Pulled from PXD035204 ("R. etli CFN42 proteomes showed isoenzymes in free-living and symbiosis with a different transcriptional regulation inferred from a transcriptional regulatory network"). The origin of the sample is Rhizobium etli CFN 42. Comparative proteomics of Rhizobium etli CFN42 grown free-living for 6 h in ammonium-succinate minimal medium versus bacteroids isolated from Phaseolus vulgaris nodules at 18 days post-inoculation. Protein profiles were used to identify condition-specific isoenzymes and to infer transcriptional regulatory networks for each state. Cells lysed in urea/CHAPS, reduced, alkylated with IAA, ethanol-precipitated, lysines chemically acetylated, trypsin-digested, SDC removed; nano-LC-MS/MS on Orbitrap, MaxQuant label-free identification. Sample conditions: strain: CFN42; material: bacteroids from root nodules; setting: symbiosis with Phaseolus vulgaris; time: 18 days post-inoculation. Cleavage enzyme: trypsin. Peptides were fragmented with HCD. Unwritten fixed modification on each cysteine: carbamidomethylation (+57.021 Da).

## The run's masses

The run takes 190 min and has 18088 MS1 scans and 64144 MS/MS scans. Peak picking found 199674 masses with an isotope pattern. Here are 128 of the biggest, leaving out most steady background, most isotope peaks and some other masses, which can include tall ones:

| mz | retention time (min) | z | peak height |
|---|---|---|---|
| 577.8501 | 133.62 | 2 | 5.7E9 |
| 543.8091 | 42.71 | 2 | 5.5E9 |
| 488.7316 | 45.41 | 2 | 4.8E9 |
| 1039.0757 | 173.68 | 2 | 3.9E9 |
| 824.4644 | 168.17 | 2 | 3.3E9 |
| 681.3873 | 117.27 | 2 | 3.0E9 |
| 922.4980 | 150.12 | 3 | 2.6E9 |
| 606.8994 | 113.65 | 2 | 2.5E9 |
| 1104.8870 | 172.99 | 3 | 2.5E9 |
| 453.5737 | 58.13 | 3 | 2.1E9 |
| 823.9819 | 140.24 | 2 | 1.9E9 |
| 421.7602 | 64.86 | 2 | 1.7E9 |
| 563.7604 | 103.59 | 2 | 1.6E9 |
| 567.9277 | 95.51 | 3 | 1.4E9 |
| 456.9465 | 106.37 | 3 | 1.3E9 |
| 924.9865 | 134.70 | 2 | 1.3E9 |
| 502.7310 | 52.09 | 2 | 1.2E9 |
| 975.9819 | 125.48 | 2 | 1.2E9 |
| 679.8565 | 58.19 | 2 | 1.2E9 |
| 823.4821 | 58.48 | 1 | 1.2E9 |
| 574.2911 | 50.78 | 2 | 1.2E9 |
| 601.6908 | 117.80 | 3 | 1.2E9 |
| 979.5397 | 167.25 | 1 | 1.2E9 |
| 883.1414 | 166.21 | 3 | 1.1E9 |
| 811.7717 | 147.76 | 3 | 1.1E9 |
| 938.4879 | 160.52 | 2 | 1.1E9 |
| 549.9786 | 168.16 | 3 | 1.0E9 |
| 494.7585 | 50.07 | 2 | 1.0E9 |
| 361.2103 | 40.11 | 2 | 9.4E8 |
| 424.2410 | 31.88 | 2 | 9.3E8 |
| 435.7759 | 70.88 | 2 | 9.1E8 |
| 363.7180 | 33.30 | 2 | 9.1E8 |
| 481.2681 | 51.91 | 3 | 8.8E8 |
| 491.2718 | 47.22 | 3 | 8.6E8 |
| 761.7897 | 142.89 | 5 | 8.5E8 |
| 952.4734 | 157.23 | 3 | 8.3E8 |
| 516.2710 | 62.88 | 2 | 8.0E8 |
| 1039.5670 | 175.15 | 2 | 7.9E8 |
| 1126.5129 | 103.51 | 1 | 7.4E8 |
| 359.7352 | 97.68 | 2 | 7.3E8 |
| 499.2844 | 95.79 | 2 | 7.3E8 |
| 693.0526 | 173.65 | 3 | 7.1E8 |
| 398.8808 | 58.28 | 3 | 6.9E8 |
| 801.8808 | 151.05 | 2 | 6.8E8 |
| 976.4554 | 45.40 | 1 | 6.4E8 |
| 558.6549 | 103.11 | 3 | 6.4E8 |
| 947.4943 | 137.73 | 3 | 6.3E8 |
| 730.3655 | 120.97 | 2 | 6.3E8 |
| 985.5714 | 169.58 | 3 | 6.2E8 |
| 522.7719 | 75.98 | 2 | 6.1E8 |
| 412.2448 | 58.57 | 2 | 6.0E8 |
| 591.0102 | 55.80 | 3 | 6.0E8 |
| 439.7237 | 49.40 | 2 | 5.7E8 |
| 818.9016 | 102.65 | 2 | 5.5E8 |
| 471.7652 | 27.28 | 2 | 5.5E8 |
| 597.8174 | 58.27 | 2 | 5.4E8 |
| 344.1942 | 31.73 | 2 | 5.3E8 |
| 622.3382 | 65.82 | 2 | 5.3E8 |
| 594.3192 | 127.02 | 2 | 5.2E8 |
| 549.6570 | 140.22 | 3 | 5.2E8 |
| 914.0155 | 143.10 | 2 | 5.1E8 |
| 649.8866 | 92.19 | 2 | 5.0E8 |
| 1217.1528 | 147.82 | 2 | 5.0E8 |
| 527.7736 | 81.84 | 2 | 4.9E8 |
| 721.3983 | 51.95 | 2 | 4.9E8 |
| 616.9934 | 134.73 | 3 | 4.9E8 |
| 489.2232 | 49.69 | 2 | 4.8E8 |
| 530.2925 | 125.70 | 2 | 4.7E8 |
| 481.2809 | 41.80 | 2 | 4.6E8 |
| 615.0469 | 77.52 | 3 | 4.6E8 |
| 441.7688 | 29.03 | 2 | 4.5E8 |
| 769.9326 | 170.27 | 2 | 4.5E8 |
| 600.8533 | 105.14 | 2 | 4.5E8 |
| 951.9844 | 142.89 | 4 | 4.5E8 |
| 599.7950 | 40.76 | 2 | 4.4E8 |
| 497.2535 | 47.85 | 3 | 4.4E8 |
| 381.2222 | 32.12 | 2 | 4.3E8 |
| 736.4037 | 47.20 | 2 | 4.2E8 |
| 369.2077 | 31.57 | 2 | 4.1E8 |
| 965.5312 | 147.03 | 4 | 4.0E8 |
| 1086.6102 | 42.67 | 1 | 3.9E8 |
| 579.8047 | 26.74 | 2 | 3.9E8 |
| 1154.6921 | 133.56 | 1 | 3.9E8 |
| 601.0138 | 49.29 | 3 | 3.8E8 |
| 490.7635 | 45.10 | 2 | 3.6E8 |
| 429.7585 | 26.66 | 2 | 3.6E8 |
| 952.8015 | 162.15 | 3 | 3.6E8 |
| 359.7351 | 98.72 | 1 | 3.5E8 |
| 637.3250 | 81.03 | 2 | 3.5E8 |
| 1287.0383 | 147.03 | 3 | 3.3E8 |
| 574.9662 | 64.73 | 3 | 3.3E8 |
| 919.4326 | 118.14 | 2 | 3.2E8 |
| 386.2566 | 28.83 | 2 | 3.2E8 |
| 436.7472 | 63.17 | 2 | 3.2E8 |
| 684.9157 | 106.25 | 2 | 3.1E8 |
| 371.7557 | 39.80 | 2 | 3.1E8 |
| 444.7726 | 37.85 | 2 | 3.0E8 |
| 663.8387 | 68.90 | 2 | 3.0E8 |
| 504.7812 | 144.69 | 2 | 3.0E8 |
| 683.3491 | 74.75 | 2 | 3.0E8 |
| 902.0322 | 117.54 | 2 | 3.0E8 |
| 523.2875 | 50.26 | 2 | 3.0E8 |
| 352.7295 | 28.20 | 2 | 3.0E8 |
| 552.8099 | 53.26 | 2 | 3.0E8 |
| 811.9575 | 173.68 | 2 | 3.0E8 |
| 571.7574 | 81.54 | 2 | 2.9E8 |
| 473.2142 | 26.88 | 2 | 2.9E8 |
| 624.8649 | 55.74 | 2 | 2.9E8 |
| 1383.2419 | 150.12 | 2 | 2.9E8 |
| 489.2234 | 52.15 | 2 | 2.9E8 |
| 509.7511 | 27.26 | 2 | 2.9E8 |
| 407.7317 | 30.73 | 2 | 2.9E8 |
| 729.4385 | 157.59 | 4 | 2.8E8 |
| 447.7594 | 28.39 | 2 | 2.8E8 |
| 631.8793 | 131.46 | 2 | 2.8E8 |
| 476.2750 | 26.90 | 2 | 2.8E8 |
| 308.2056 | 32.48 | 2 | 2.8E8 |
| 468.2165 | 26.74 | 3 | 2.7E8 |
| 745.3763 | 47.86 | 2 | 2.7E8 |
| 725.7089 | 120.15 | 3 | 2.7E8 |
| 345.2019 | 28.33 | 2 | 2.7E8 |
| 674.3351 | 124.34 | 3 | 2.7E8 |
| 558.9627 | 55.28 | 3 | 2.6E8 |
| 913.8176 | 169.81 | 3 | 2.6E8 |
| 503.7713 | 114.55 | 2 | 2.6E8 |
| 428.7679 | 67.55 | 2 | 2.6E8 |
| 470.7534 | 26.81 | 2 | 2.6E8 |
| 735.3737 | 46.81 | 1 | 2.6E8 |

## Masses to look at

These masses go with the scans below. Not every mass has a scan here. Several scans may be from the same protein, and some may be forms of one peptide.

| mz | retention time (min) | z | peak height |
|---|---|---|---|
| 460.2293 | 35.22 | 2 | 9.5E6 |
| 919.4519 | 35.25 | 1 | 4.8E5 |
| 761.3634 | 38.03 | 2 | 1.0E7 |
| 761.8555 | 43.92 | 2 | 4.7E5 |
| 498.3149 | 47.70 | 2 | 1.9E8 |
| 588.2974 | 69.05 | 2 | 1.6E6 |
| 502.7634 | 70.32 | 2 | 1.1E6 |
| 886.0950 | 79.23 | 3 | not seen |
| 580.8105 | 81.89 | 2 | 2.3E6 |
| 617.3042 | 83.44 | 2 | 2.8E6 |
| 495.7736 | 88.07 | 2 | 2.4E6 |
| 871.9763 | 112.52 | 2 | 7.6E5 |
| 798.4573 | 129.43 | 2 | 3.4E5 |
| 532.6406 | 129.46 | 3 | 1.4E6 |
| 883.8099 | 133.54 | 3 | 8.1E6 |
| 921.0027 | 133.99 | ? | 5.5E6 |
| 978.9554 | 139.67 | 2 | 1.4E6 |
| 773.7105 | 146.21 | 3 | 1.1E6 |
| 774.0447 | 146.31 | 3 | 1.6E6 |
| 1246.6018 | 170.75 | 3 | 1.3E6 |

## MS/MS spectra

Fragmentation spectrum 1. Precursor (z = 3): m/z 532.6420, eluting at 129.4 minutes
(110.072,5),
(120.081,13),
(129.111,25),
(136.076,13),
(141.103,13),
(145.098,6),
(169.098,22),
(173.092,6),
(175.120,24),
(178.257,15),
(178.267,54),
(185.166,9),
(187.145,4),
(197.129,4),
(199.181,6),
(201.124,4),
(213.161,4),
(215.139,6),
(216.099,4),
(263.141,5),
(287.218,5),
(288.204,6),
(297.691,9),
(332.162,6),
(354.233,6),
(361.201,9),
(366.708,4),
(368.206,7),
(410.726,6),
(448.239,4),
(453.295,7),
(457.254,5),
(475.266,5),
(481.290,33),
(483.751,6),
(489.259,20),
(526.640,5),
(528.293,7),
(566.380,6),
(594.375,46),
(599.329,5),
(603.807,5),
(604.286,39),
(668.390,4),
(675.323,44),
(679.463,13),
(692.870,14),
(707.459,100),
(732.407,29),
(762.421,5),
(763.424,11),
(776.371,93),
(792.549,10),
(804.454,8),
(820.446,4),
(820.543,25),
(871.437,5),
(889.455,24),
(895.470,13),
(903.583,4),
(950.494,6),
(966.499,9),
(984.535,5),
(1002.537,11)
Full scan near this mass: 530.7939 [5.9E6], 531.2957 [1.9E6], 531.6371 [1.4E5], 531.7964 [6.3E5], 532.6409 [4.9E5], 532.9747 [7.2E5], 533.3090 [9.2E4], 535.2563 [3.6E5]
Ion assignments: y1 +R (175.12); y2 +W (361.20); y3 +Q (489.26); y4 +D (604.29); y5 +A (675.32); y6 +T (776.37); y7 +I (889.46); y8 +L (1002.54); b3 +RPN (368.21); b4 +I (481.29); b5 +L (594.38); b5^2 (297.69); b6 +L (707.46); b6^2 (354.23); b7 +I (820.54); y7-H2O (871.44); y8-H2O (984.54); b8-H2O (903.58); a4 (453.30); a5 (566.38); a6 (679.46); a7 (792.55); precursor-H2O^3 (526.64); internal-TA-CO (145.10); internal-TA (173.09); internal-IT-CO (187.15); internal-IT-H2O (197.13); internal-IT (215.14)
Candidate: RPNILLITADQWR 0.99

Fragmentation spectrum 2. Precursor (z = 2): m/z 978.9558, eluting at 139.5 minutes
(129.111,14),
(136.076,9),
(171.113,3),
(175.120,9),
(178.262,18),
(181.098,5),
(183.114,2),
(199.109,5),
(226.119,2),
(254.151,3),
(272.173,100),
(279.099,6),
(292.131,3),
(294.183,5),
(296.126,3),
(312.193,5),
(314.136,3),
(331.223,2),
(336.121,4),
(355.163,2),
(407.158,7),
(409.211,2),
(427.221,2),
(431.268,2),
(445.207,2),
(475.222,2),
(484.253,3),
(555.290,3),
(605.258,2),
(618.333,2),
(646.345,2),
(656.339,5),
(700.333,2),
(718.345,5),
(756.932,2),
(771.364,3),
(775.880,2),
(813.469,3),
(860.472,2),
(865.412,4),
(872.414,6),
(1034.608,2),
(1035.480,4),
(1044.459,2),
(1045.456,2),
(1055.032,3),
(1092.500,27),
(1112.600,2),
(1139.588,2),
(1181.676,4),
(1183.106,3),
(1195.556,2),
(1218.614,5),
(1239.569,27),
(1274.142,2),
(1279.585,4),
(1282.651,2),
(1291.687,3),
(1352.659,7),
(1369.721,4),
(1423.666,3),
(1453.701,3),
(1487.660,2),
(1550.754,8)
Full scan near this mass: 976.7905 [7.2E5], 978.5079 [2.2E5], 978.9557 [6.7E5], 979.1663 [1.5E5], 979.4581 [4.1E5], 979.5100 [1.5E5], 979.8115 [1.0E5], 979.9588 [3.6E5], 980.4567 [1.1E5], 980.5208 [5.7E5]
Ion assignments: y1 +R (175.12); y2 +P (272.17); y4 +PD (484.25); y5 +A (555.29); y6 +T (656.34); y7 +D (771.36); y8 +T (872.41); y9 +Y (1035.48); y10 +G (1092.50); y11 +F (1239.57); y12 +L (1352.66); y13 +T (1453.70); y14 +P (1550.75); y14^2 (775.88); b3 +AGY (292.13); b4 +D (407.16); b6 +PT (605.26); b7 +L (718.35); b8 +F (865.41); b7-H2O (700.33); internal-PT-CO (171.11); internal-PT-H2O (181.10); internal-PT (199.11); internal-YD (279.10); internal-PTL-H2O (294.18); internal-DPT-H2O (296.13); internal-PTL (312.19); internal-DPT (314.14); internal-GYD (336.12); internal-DPTL (427.22); imm Y (136.08)
Candidate: AGYDPTLFGYTDTAPDPR 0.99

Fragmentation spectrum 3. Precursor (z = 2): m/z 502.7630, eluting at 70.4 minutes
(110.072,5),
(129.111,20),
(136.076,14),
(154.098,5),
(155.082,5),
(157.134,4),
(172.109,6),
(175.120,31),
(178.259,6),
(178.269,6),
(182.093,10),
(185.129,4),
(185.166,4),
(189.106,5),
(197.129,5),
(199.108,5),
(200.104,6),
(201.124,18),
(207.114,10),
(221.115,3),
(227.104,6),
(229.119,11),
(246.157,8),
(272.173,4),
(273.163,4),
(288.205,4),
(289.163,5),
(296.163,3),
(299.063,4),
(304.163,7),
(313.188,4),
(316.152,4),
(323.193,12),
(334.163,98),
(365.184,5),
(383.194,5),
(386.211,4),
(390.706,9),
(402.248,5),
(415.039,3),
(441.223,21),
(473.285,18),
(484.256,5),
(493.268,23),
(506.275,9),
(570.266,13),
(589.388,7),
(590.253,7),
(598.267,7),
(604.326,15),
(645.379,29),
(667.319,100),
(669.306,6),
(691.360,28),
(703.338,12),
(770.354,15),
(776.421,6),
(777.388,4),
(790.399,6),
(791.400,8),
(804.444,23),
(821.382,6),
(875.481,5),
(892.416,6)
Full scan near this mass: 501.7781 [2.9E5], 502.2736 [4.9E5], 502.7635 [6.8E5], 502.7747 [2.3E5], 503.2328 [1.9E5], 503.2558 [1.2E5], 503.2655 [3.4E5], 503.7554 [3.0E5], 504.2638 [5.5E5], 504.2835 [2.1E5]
Ion assignments: y1 +R (175.12); y2 +E (304.16); y3 +H (441.22); y4 +E (570.27); y5 +P (667.32); y5^2 (334.16); y6^2 +L (390.71); y7-H2O (875.48); b2-H2O (207.11); a2 (197.13); internal-PE-CO (199.11); internal-PE (227.10); imm H (110.07)
Candidate: [-17.0265]-QLLPEHER 0.99

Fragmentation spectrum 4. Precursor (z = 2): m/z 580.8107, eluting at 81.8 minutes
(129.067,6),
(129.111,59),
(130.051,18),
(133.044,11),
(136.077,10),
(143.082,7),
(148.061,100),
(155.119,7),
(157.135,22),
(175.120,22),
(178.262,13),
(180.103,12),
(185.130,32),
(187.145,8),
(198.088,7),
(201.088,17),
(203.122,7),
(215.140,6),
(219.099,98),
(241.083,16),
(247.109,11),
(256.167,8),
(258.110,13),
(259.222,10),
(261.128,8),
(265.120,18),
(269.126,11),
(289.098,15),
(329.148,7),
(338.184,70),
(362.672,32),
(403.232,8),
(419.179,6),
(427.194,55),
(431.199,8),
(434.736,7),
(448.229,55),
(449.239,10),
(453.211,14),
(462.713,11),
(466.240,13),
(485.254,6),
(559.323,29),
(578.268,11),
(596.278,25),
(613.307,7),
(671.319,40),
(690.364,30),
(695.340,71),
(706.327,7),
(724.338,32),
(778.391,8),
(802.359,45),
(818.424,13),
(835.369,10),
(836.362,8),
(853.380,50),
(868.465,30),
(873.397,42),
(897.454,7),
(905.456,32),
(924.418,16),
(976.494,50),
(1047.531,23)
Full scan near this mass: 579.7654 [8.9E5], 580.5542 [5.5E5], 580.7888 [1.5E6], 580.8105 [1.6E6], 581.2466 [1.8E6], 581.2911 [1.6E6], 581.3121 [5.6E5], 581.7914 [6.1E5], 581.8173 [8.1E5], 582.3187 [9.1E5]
Ion assignments: y1 +R (175.12); y3 +LD (403.23); y5 +GV (559.32); y6 +M (690.36); y7 +Q (818.42); y8 +S (905.46); y9 +A (976.49); y10 +A (1047.53); b2 +IA (185.13); b3 +A (256.17); a2 (157.14)
Candidate: IAASQMGVLDR 0.99

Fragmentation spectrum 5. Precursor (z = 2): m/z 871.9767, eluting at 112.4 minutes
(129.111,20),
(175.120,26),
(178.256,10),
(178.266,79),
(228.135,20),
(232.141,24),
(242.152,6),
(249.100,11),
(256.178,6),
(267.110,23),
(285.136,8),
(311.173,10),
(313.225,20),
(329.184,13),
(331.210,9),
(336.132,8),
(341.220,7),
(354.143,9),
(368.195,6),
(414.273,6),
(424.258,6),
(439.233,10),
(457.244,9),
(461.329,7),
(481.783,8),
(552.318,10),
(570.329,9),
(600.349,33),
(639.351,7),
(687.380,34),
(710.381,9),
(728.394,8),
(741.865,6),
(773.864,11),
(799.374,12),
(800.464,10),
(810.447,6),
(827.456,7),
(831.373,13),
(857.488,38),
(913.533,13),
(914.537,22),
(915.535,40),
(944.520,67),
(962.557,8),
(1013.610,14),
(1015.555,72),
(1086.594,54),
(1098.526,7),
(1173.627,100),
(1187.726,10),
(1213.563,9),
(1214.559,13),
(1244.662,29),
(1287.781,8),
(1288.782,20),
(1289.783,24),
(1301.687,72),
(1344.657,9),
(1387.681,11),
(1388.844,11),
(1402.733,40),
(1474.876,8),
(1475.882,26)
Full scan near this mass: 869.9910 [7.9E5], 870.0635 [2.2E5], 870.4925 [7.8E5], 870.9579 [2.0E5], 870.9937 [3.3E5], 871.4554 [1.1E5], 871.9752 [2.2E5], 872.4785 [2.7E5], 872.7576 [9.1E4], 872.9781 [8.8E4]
Ion assignments: y1 +R (175.12); y2 +G (232.14); y3 +V (331.21); y6 +PAT (600.35); y7 +S (687.38); y8 +L (800.46); y9 +G (857.49); y10 +S (944.52); y11 +A (1015.56); y12 +A (1086.59); y13 +S (1173.63); y14 +A (1244.66); y15 +G (1301.69); y16 +T (1402.73); b3 +LGG (228.14); b4 +L (341.22); b7 +TGA (570.33); b9 +SA (728.39); b5-H2O (424.26); b7-H2O (552.32); b8-H2O (639.35); b9-H2O (710.38); a4 (313.23); internal-GGLT (329.18)
Candidate: LGGLTGASAASGLSPATVGR 0.99

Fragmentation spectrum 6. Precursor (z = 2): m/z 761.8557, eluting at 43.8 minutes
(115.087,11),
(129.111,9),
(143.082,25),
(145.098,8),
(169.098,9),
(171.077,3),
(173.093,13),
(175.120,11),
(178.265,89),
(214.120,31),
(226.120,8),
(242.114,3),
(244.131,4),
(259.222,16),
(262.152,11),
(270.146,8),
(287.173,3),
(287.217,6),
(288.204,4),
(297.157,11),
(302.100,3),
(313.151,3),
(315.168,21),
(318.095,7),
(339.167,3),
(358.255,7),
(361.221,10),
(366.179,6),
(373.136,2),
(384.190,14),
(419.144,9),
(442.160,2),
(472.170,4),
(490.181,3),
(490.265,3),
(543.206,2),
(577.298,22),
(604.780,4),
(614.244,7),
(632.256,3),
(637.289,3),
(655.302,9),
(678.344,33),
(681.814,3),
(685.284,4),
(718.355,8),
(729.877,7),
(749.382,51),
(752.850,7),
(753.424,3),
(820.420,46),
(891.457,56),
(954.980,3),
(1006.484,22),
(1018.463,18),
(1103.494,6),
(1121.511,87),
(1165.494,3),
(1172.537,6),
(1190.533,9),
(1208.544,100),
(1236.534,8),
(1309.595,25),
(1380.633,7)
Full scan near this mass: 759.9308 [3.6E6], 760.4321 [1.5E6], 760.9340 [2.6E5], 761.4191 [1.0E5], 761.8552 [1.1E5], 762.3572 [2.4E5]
Ion assignments: y1 +R (175.12); y2 +S (262.15); y3 +V (361.22); y4 +E (490.27); y5 +S (577.30); y6 +T (678.34); y7 +A (749.38); y8 +A (820.42); y9 +A (891.46); y10 +D (1006.48); y11 +N[+0.9840] (1121.51); y12 +S (1208.54); y12^2 (604.78); y13 +T (1309.60); y13^2 (655.30); y14 +A (1380.63); b2 +AA (143.08); b3 +A (214.12); b4 +T (315.17); b7 +SN[+0.9840]D (632.26); y11-H2O (1103.49); y12-H2O (1190.53); y14-H2O^2 (681.81); b4-H2O (297.16); b5-H2O (384.19); b7-H2O (614.24); b8-H2O (685.28); a2 (115.09); a4 (287.17); precursor-H2O^2 (752.85); internal-AT-CO (145.10); internal-AT (173.09); internal-AAT-H2O (226.12); internal-AAT (244.13); internal-N[+0.9840]DA (302.10); internal-SN[+0.9840]D (318.10); internal-N[+0.9840]DAA (373.14); internal-TSN[+0.9840]D (419.14)
Candidate: AAATSN[+0.9840]DAAATSEVSR 0.99

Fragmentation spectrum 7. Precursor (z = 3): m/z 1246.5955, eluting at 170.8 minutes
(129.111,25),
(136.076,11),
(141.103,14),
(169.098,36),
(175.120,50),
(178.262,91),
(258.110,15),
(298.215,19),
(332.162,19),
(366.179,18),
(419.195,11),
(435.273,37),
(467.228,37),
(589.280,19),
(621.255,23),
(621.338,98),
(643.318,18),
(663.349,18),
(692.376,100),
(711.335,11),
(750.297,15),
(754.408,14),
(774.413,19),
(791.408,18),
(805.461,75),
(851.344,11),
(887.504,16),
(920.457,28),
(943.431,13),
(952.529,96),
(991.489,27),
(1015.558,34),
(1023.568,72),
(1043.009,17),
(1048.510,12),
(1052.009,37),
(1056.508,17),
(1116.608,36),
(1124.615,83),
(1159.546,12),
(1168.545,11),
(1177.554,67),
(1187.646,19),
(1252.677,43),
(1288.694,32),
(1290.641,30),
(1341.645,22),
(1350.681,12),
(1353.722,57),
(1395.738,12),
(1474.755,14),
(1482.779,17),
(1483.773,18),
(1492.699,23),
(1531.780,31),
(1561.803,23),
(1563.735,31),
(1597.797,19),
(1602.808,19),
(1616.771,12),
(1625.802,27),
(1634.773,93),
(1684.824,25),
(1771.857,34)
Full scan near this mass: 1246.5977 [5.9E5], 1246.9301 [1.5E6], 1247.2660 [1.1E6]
Ion assignments: y1 +R (175.12); y3 +FI (435.27); y5 +GE (621.34); y6 +A (692.38); y7 +L (805.46); y8 +F (952.53); y9 +A (1023.57); y10 +T (1124.62); y11 +Q (1252.68); y12 +T (1353.72); y13 +E (1482.78); y14 +D (1597.80); y15 +S (1684.82); y16 +S (1771.86); y19^2 +PAY (1052.01); b3 +DIH (366.18); b4 +T (467.23); b6 +PV (663.35); b8 +GA (791.41); b9 +E (920.46); b10 +A (991.49); b11 +G (1048.51); b12 +E (1177.55); b12^2 (589.28); b13 +I (1290.64); b15 +SD (1492.70); b16 +A (1563.74); b17 +A (1634.77); y19-H2O^2 (1043.01); b12-H2O (1159.55); b17-H2O (1616.77); internal-AP-CO (141.10); internal-AP (169.10); internal-GAE (258.11); internal-PAY (332.16); internal-PAYS (419.20); internal-PAYSSD (621.26); imm Y (136.08); y13 iso1 (1483.77)
Candidate: DIHTPVGAEAGEISDAAPAYSSDETQTAFLAGEFIR via the M+1 peak 0.99

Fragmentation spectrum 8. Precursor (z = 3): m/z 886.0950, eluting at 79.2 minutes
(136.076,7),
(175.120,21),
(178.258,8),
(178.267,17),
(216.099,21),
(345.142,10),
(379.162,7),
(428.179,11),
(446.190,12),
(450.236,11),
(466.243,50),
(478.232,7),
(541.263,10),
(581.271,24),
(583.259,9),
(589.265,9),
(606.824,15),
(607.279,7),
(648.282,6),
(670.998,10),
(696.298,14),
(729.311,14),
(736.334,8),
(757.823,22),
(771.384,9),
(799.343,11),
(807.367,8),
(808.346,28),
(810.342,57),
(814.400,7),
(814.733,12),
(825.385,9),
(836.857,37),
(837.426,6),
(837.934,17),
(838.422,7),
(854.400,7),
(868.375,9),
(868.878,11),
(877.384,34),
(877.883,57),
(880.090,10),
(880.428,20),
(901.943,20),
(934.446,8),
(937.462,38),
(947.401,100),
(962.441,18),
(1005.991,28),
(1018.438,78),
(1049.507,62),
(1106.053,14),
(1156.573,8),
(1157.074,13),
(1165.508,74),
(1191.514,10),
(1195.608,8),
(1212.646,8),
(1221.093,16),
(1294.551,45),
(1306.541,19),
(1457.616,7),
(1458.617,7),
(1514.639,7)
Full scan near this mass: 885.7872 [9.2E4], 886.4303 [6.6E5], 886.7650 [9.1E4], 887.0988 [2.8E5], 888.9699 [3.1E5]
Ion assignments: y1 +R (175.12); y11 (1212.65); y11^2 (606.82); y16^2 (837.43); y17^2 +E (901.94); y18^2 +A (937.46); y19^2 +H (1005.99); y20^2 +S (1049.51); y21^2 +I (1106.05); y22^2 +T (1156.57); y22^3 (771.38); y23^2 +E (1221.09); y23^3 (814.40); b2 +SQ (216.10); b3 +E (345.14); b4 +T (446.19); b8 (854.40); y11-NH3 (1195.61); b4-H2O (428.18); b5-H2O (541.26); precursor-H2O^3 (880.09); precursor-NH3^3 (880.43); y23^3 iso1 (814.73); y22^2 iso1 (1157.07)
Candidate: SQETISHAEGSVSMPGATEEVTRPR 0.90

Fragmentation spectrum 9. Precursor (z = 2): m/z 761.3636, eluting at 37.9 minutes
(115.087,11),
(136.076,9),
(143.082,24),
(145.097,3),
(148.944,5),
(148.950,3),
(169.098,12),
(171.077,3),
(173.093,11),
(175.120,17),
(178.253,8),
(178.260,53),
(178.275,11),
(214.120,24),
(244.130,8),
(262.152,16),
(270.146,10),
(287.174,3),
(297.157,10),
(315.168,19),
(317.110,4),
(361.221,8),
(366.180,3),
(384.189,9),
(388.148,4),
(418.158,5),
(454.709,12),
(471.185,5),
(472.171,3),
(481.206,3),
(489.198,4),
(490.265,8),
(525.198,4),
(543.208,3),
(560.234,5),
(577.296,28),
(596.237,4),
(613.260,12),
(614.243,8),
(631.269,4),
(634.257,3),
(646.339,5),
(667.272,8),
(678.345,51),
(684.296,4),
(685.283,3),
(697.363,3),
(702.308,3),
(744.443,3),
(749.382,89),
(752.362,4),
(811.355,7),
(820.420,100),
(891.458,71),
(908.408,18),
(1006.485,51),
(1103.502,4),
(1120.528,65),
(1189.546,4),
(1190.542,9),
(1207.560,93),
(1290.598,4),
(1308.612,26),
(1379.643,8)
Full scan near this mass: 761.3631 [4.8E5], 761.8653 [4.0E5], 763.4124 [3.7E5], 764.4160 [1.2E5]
Relative to scan 6, the neutral mass is about 0.98 Da lighter. The peaks in common include that scan's y3, y4, y5, y6, y7, y8, y9 and y10. Shifted by that mass: scan 6's b7 to 631.27, y11 to 1120.53, y12 to 1207.56, y13 to 1308.61, y14 to 1379.64.
Ion assignments: y1 +R (175.12); y2 +S (262.15); y3 +V (361.22); y4 +E (490.27); y5 +S (577.30); y6 +T (678.35); y7 +A (749.38); y8 +A (820.42); y9 +A (891.46); y10 +D (1006.49); y11 +N (1120.53); y12 +S (1207.56); y13 +T (1308.61); y14 +A (1379.64); b2 +AA (143.08); b3 +A (214.12); b4 +T (315.17); b7 +SND (631.27); b8 +A (702.31); y11-NH3 (1103.50); y12-H2O (1189.55); y12-NH3 (1190.54); y13-H2O (1290.60); b4-H2O (297.16); b5-H2O (384.19); b7-H2O (613.26); b7-NH3 (614.24); b8-H2O (684.30); b8-NH3 (685.28); a2 (115.09); a4 (287.17); precursor-H2O^2 (752.36); internal-AT-CO (145.10); internal-AT (173.09); internal-AAT (244.13); internal-SND (317.11); internal-SNDA (388.15); internal-TSND (418.16)
Candidate: AAATSNDAAATSEVSR 0.99

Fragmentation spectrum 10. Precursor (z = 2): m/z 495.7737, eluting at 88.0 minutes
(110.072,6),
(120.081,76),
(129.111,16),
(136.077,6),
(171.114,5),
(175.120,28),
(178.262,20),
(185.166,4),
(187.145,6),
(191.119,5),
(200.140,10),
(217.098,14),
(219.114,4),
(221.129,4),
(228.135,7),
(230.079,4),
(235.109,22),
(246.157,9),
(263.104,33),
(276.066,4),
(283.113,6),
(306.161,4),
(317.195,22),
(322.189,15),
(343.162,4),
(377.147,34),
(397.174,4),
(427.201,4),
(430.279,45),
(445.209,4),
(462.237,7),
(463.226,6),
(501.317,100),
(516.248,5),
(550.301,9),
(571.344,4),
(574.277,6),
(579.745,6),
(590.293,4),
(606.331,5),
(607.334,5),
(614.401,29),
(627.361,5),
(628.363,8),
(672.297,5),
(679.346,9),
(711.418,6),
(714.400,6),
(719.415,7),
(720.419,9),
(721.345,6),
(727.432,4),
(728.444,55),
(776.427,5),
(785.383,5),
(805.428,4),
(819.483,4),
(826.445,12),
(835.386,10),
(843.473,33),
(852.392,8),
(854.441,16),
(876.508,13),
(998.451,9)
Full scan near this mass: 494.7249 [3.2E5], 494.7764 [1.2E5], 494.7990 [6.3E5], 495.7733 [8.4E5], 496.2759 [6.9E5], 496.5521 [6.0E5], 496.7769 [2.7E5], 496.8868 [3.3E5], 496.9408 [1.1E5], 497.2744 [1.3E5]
Ion assignments: y1 +R (175.12); y2 +A (246.16); y3 +A (317.20); y4 +L (430.28); y5 +A (501.32); y6 +L (614.40); y7 +N (728.44); y8 +D (843.47); b2 +FD (263.10); b3 +N (377.15); y7-NH3 (711.42); y8-NH3 (826.45); a2 (235.11); internal-NL-CO (200.14); internal-NL (228.14); internal-DN (230.08); internal-DNL (343.16); imm F (120.08)
Candidate: FDNLALAAR 0.99
Probable co-eluting peptide: LTDCYNFHDFR (3+), giving y2 (322.19); y4 (574.28); y5 (721.35); y6 (835.39); y7 (998.45)

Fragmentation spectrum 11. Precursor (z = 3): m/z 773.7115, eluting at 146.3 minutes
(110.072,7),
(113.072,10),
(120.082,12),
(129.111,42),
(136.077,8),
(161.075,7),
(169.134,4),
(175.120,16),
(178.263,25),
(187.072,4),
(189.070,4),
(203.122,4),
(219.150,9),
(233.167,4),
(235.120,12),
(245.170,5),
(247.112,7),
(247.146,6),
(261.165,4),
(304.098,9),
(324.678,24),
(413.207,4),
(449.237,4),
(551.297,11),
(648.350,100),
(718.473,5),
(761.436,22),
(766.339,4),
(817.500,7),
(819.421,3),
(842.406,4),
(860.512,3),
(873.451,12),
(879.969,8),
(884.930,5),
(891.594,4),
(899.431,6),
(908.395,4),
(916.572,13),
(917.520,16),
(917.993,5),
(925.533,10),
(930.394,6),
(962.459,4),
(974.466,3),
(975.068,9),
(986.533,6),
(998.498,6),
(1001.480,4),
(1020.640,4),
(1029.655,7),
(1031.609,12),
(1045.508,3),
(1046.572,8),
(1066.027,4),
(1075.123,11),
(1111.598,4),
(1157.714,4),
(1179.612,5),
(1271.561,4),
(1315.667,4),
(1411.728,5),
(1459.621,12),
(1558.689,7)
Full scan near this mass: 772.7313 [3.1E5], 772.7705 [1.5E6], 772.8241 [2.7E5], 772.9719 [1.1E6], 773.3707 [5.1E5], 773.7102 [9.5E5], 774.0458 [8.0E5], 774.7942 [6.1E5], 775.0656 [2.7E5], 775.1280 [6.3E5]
Ion assignments: y1 +R (175.12); y5 (551.30); y6 +P (648.35); y6^2 (324.68); y7 +L (761.44); y8 +V (860.51); y9 +G (917.52); y10 +E (1046.57); y13 +TTY (1411.73); y16^2 +PHL (879.97); y20^2 (1066.03); b2 +GM (189.07); b3 +D (304.10); b9 (908.40); b14 (1459.62); b15 +V (1558.69); b17^2 +LP (884.93); a2 (161.08); internal-DA (187.07); internal-PH (235.12); imm H (110.07); imm F (120.08); imm Y (136.08)
Candidate: GMDAADPHLTTYEGVLPGFTAR 0.99

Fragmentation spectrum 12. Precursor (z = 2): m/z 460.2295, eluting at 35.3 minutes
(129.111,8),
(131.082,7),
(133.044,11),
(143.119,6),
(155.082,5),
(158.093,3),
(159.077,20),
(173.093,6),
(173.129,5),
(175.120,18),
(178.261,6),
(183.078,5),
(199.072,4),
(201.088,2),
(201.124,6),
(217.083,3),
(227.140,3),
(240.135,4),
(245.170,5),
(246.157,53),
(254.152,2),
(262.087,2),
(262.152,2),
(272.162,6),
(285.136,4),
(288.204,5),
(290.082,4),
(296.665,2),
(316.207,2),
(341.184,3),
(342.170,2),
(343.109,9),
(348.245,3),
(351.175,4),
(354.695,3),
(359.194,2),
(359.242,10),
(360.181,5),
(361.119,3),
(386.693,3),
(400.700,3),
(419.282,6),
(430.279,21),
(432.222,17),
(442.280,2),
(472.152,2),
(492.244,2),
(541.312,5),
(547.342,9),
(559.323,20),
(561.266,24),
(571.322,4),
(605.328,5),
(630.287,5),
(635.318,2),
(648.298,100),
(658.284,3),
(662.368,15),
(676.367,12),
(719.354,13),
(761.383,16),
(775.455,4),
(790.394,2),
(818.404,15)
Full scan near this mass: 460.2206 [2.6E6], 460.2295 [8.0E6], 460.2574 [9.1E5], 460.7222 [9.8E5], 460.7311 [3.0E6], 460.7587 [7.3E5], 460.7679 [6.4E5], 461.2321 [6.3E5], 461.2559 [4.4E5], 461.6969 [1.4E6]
Ion assignments: y1 +R (175.12); y2 +A (246.16); y4 +AD (432.22); y5 +E (561.27); y6 +S (648.30); y7 +L (761.38); y8 +G (818.40); b2 +TG (159.08); b3 +L (272.16); b4 +S (359.19); y1-NH3 (158.09); y6-H2O (630.29); y8-H2O^2 (400.70); b3-H2O (254.15); b4-H2O (341.18); a2 (131.08); internal-EA-CO (173.09); internal-LS-CO (173.13); internal-EA-H2O (183.08); internal-SE-H2O (199.07); internal-EA (201.09); internal-LS (201.12); internal-SE (217.08)
Candidate: TGLSEADAR 0.99

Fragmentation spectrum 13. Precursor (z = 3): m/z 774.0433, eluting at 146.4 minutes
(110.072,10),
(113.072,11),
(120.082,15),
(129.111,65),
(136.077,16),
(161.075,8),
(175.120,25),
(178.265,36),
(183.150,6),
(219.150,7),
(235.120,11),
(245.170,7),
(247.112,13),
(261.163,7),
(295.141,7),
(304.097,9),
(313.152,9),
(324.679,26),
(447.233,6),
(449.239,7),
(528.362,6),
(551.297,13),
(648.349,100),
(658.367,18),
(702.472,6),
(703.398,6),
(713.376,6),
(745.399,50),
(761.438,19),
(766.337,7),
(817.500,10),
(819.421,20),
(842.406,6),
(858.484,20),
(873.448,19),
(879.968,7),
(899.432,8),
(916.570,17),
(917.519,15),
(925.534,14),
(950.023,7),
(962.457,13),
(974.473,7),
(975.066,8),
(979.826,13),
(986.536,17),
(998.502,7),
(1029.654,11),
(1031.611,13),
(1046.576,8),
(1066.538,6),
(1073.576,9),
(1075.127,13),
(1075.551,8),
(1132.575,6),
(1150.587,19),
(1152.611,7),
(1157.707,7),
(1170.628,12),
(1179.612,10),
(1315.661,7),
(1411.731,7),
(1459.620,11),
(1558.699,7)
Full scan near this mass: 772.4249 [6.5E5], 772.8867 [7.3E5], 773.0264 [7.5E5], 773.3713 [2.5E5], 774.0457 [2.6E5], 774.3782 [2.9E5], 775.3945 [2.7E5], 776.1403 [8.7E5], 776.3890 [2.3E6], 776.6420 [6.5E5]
Ion assignments: y1 +R (175.12); y5 (551.30); y6 +P (648.35); y6^2 (324.68); y7 +L (761.44); y9 +GV (917.52); y10 +E (1046.58); y13 +TTY (1411.73); y16^2 +PHL (879.97); b3 +GMD (304.10); b14 (1459.62); b15 +V (1558.70); a2 (161.08); imm H (110.07); imm F (120.08); imm Y (136.08)
Candidate: GMDAADPHLTTYEGVLPGFTAR via the M+1 peak 0.90

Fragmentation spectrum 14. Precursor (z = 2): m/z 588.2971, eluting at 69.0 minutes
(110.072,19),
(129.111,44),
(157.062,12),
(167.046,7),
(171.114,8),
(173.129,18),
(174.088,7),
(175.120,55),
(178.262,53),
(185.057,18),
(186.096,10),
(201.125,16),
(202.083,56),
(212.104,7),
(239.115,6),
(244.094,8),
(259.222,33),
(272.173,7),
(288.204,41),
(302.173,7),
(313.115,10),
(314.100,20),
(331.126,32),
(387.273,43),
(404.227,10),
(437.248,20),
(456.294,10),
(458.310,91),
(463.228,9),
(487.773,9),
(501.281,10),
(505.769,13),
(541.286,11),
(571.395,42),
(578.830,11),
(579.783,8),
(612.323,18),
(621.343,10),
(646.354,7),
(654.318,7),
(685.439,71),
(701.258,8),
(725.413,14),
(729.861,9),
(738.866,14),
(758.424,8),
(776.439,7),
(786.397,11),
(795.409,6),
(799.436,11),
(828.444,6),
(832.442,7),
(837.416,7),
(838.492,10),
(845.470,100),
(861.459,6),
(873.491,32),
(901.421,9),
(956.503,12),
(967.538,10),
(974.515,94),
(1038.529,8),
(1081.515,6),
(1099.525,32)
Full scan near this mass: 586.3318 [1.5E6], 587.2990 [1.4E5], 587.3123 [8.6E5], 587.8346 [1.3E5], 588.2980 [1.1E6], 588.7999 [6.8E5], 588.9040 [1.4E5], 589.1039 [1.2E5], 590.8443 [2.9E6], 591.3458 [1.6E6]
Ion assignments: y1 +R (175.12); y2 +I (288.20); y3 +V (387.27); y4 +A (458.31); y5 +L (571.40); y6 +N (685.44); y7 +C (845.47); y8 +E (974.52); b2 +SN (202.08); b3 +E (331.13); y7-NH3 (828.44); y8-H2O (956.50); b2-NH3 (185.06); b3-H2O (313.12); b3-NH3 (314.10); b6-NH3 (701.26); a2 (174.09); precursor-NH3^2 (579.78); internal-AV (171.11); internal-NE (244.09)
Candidate: SNECNLAVIR 0.99

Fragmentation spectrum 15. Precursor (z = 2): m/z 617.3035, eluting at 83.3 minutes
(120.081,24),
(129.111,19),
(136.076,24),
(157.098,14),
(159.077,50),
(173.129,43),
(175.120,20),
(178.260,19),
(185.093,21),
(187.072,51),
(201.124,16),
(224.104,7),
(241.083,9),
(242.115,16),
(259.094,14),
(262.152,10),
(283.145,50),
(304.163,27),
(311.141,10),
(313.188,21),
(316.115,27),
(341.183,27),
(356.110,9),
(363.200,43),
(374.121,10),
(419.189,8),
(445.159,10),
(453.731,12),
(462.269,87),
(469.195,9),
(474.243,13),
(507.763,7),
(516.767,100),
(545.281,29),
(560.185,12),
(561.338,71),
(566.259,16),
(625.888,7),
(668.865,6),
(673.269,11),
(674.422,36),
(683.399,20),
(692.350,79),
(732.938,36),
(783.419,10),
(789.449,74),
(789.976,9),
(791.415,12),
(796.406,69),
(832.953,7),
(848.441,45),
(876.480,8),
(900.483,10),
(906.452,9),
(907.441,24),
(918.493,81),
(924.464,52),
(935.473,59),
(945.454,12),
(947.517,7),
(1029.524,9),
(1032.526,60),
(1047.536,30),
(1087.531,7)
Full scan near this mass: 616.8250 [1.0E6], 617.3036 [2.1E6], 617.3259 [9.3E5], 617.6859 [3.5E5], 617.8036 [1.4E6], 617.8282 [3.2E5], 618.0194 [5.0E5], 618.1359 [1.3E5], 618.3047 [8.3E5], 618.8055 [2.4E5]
Ion assignments: y1 +R (175.12); y2 +S (262.15); y3 +T (363.20); y4 +V (462.27); y5 +V (561.34); y6 +L (674.42); y7 +D (789.45); y8 +E (918.49); y9 +E (1047.54); b2 +DA (187.07); b3 +E (316.12); b4 +E (445.16); b5 +D (560.19); b6 +L (673.27); y8-H2O (900.48); y9-H2O (1029.52); a2 (159.08); internal-EED-H2O (356.11); internal-EED (374.12)
Candidate: DAEEDLVVTSR 0.99

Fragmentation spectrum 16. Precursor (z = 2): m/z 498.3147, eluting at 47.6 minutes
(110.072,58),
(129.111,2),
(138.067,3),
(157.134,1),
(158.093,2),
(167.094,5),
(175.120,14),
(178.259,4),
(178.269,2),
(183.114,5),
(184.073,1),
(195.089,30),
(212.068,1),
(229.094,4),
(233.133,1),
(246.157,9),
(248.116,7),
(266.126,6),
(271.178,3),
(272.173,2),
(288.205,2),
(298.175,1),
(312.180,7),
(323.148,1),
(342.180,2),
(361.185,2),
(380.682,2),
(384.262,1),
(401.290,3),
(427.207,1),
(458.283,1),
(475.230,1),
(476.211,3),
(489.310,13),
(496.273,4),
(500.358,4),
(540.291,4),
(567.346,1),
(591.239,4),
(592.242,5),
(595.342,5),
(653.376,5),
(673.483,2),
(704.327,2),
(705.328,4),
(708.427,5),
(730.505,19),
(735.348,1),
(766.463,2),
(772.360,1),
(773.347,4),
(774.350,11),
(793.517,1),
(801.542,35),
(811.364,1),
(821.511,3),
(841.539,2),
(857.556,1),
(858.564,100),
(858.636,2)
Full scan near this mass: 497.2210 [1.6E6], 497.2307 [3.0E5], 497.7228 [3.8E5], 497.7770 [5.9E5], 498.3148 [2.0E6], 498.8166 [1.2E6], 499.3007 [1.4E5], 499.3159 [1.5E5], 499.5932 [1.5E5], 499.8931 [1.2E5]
Ion assignments: y1 +R (175.12); y2 +L (288.21); y3 +I (401.29); b5 (595.34); b5^2 (298.18); b6 +I (708.43); b7 +L (821.51); y1-NH3 (158.09); y2-NH3 (271.18); a5 (567.35); a7 (793.52); precursor-H2O^2 (489.31)
Candidate: MPIRPILR 0.65
Probable co-eluting peptide: NNLLIDHR (2+), giving b2 (229.09); y2 (312.18); b3 (342.18); y3 (427.21); y4 (540.29); y5 (653.38); y6 (766.46)

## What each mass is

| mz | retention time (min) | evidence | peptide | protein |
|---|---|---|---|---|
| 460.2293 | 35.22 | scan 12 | TGLSEADAR | Hypothetical conserved protein (Q2K993) |
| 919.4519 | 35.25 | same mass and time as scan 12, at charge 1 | TGLSEADAR | Hypothetical conserved protein (Q2K993) |
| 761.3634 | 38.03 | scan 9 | AAATSNDAAATSEVSR | Hypothetical conserved protein (Q2K993) |
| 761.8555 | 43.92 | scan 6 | AAATSN[+0.9840]DAAATSEVSR | Hypothetical conserved protein (Q2K993) |
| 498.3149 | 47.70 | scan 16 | MPIRPILR (uncertain) | Peptide deformylase-like (A0AAN1EJY9), if the peptide is right |
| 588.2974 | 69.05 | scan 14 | SNECNLAVIR | Probable sulfatase (Sulfuric ester hydrolase) protein (Q2K356) |
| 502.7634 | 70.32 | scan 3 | [-17.0265]-QLLPEHER | Probable sulfatase (Sulfuric ester hydrolase) protein (Q2K356) |
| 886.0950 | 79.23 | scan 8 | SQETISHAEGSVSMPGATEEVTRPR | Peptide deformylase-like (A0AAN1EJY9) |
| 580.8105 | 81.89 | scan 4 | IAASQMGVLDR | Membrane-anchored protein (Osmotically inducible protein) (Q2KCK0) |
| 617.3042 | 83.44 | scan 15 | DAEEDLVVTSR | Hypothetical conserved protein (Q2K993) |
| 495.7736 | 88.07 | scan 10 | FDNLALAAR | Probable sulfatase (Sulfuric ester hydrolase) protein (Q2K356) |
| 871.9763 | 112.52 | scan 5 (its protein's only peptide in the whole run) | LGGLTGASAASGLSPATVGR | LysR family transcriptional regulator protein (A0AAN1BEC2) (rests on one peptide) |
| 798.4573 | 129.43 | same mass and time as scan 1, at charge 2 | RPNILLITADQWR | Probable sulfatase (Sulfuric ester hydrolase) protein (Q2K356) |
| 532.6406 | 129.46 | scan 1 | RPNILLITADQWR | Probable sulfatase (Sulfuric ester hydrolase) protein (Q2K356) |
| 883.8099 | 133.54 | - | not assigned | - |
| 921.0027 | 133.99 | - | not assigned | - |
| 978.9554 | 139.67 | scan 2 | AGYDPTLFGYTDTAPDPR | Probable sulfatase (Sulfuric ester hydrolase) protein (Q2K356) |
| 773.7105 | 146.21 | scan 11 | GMDAADPHLTTYEGVLPGFTAR | Probable sulfatase (Sulfuric ester hydrolase) protein (Q2K356) |
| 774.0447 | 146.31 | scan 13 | GMDAADPHLTTYEGVLPGFTAR via the M+1 peak | Probable sulfatase (Sulfuric ester hydrolase) protein (Q2K356) |
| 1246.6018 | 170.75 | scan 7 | DIHTPVGAEAGEISDAAPAYSSDETQTAFLAGEFIR via the M+1 peak | Probable sulfatase (Sulfuric ester hydrolase) protein (Q2K356) |

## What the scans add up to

- Scans 1, 2, 3, 7, 10, 11, 13 and 14: 7 peptides of Probable sulfatase (Sulfuric ester hydrolase) protein (RHE_CH03986, Q2K356). These scans cover residues 17-29, 95-103, 105-152, 170-205 and 437-446 of its 520 residues.
- Scans 6, 9, 12 and 15: 3 peptides of Hypothetical conserved protein (RHE_CH01798, Q2K993). These scans cover residues 187-202, 229-237 and 295-305 of its 306 residues.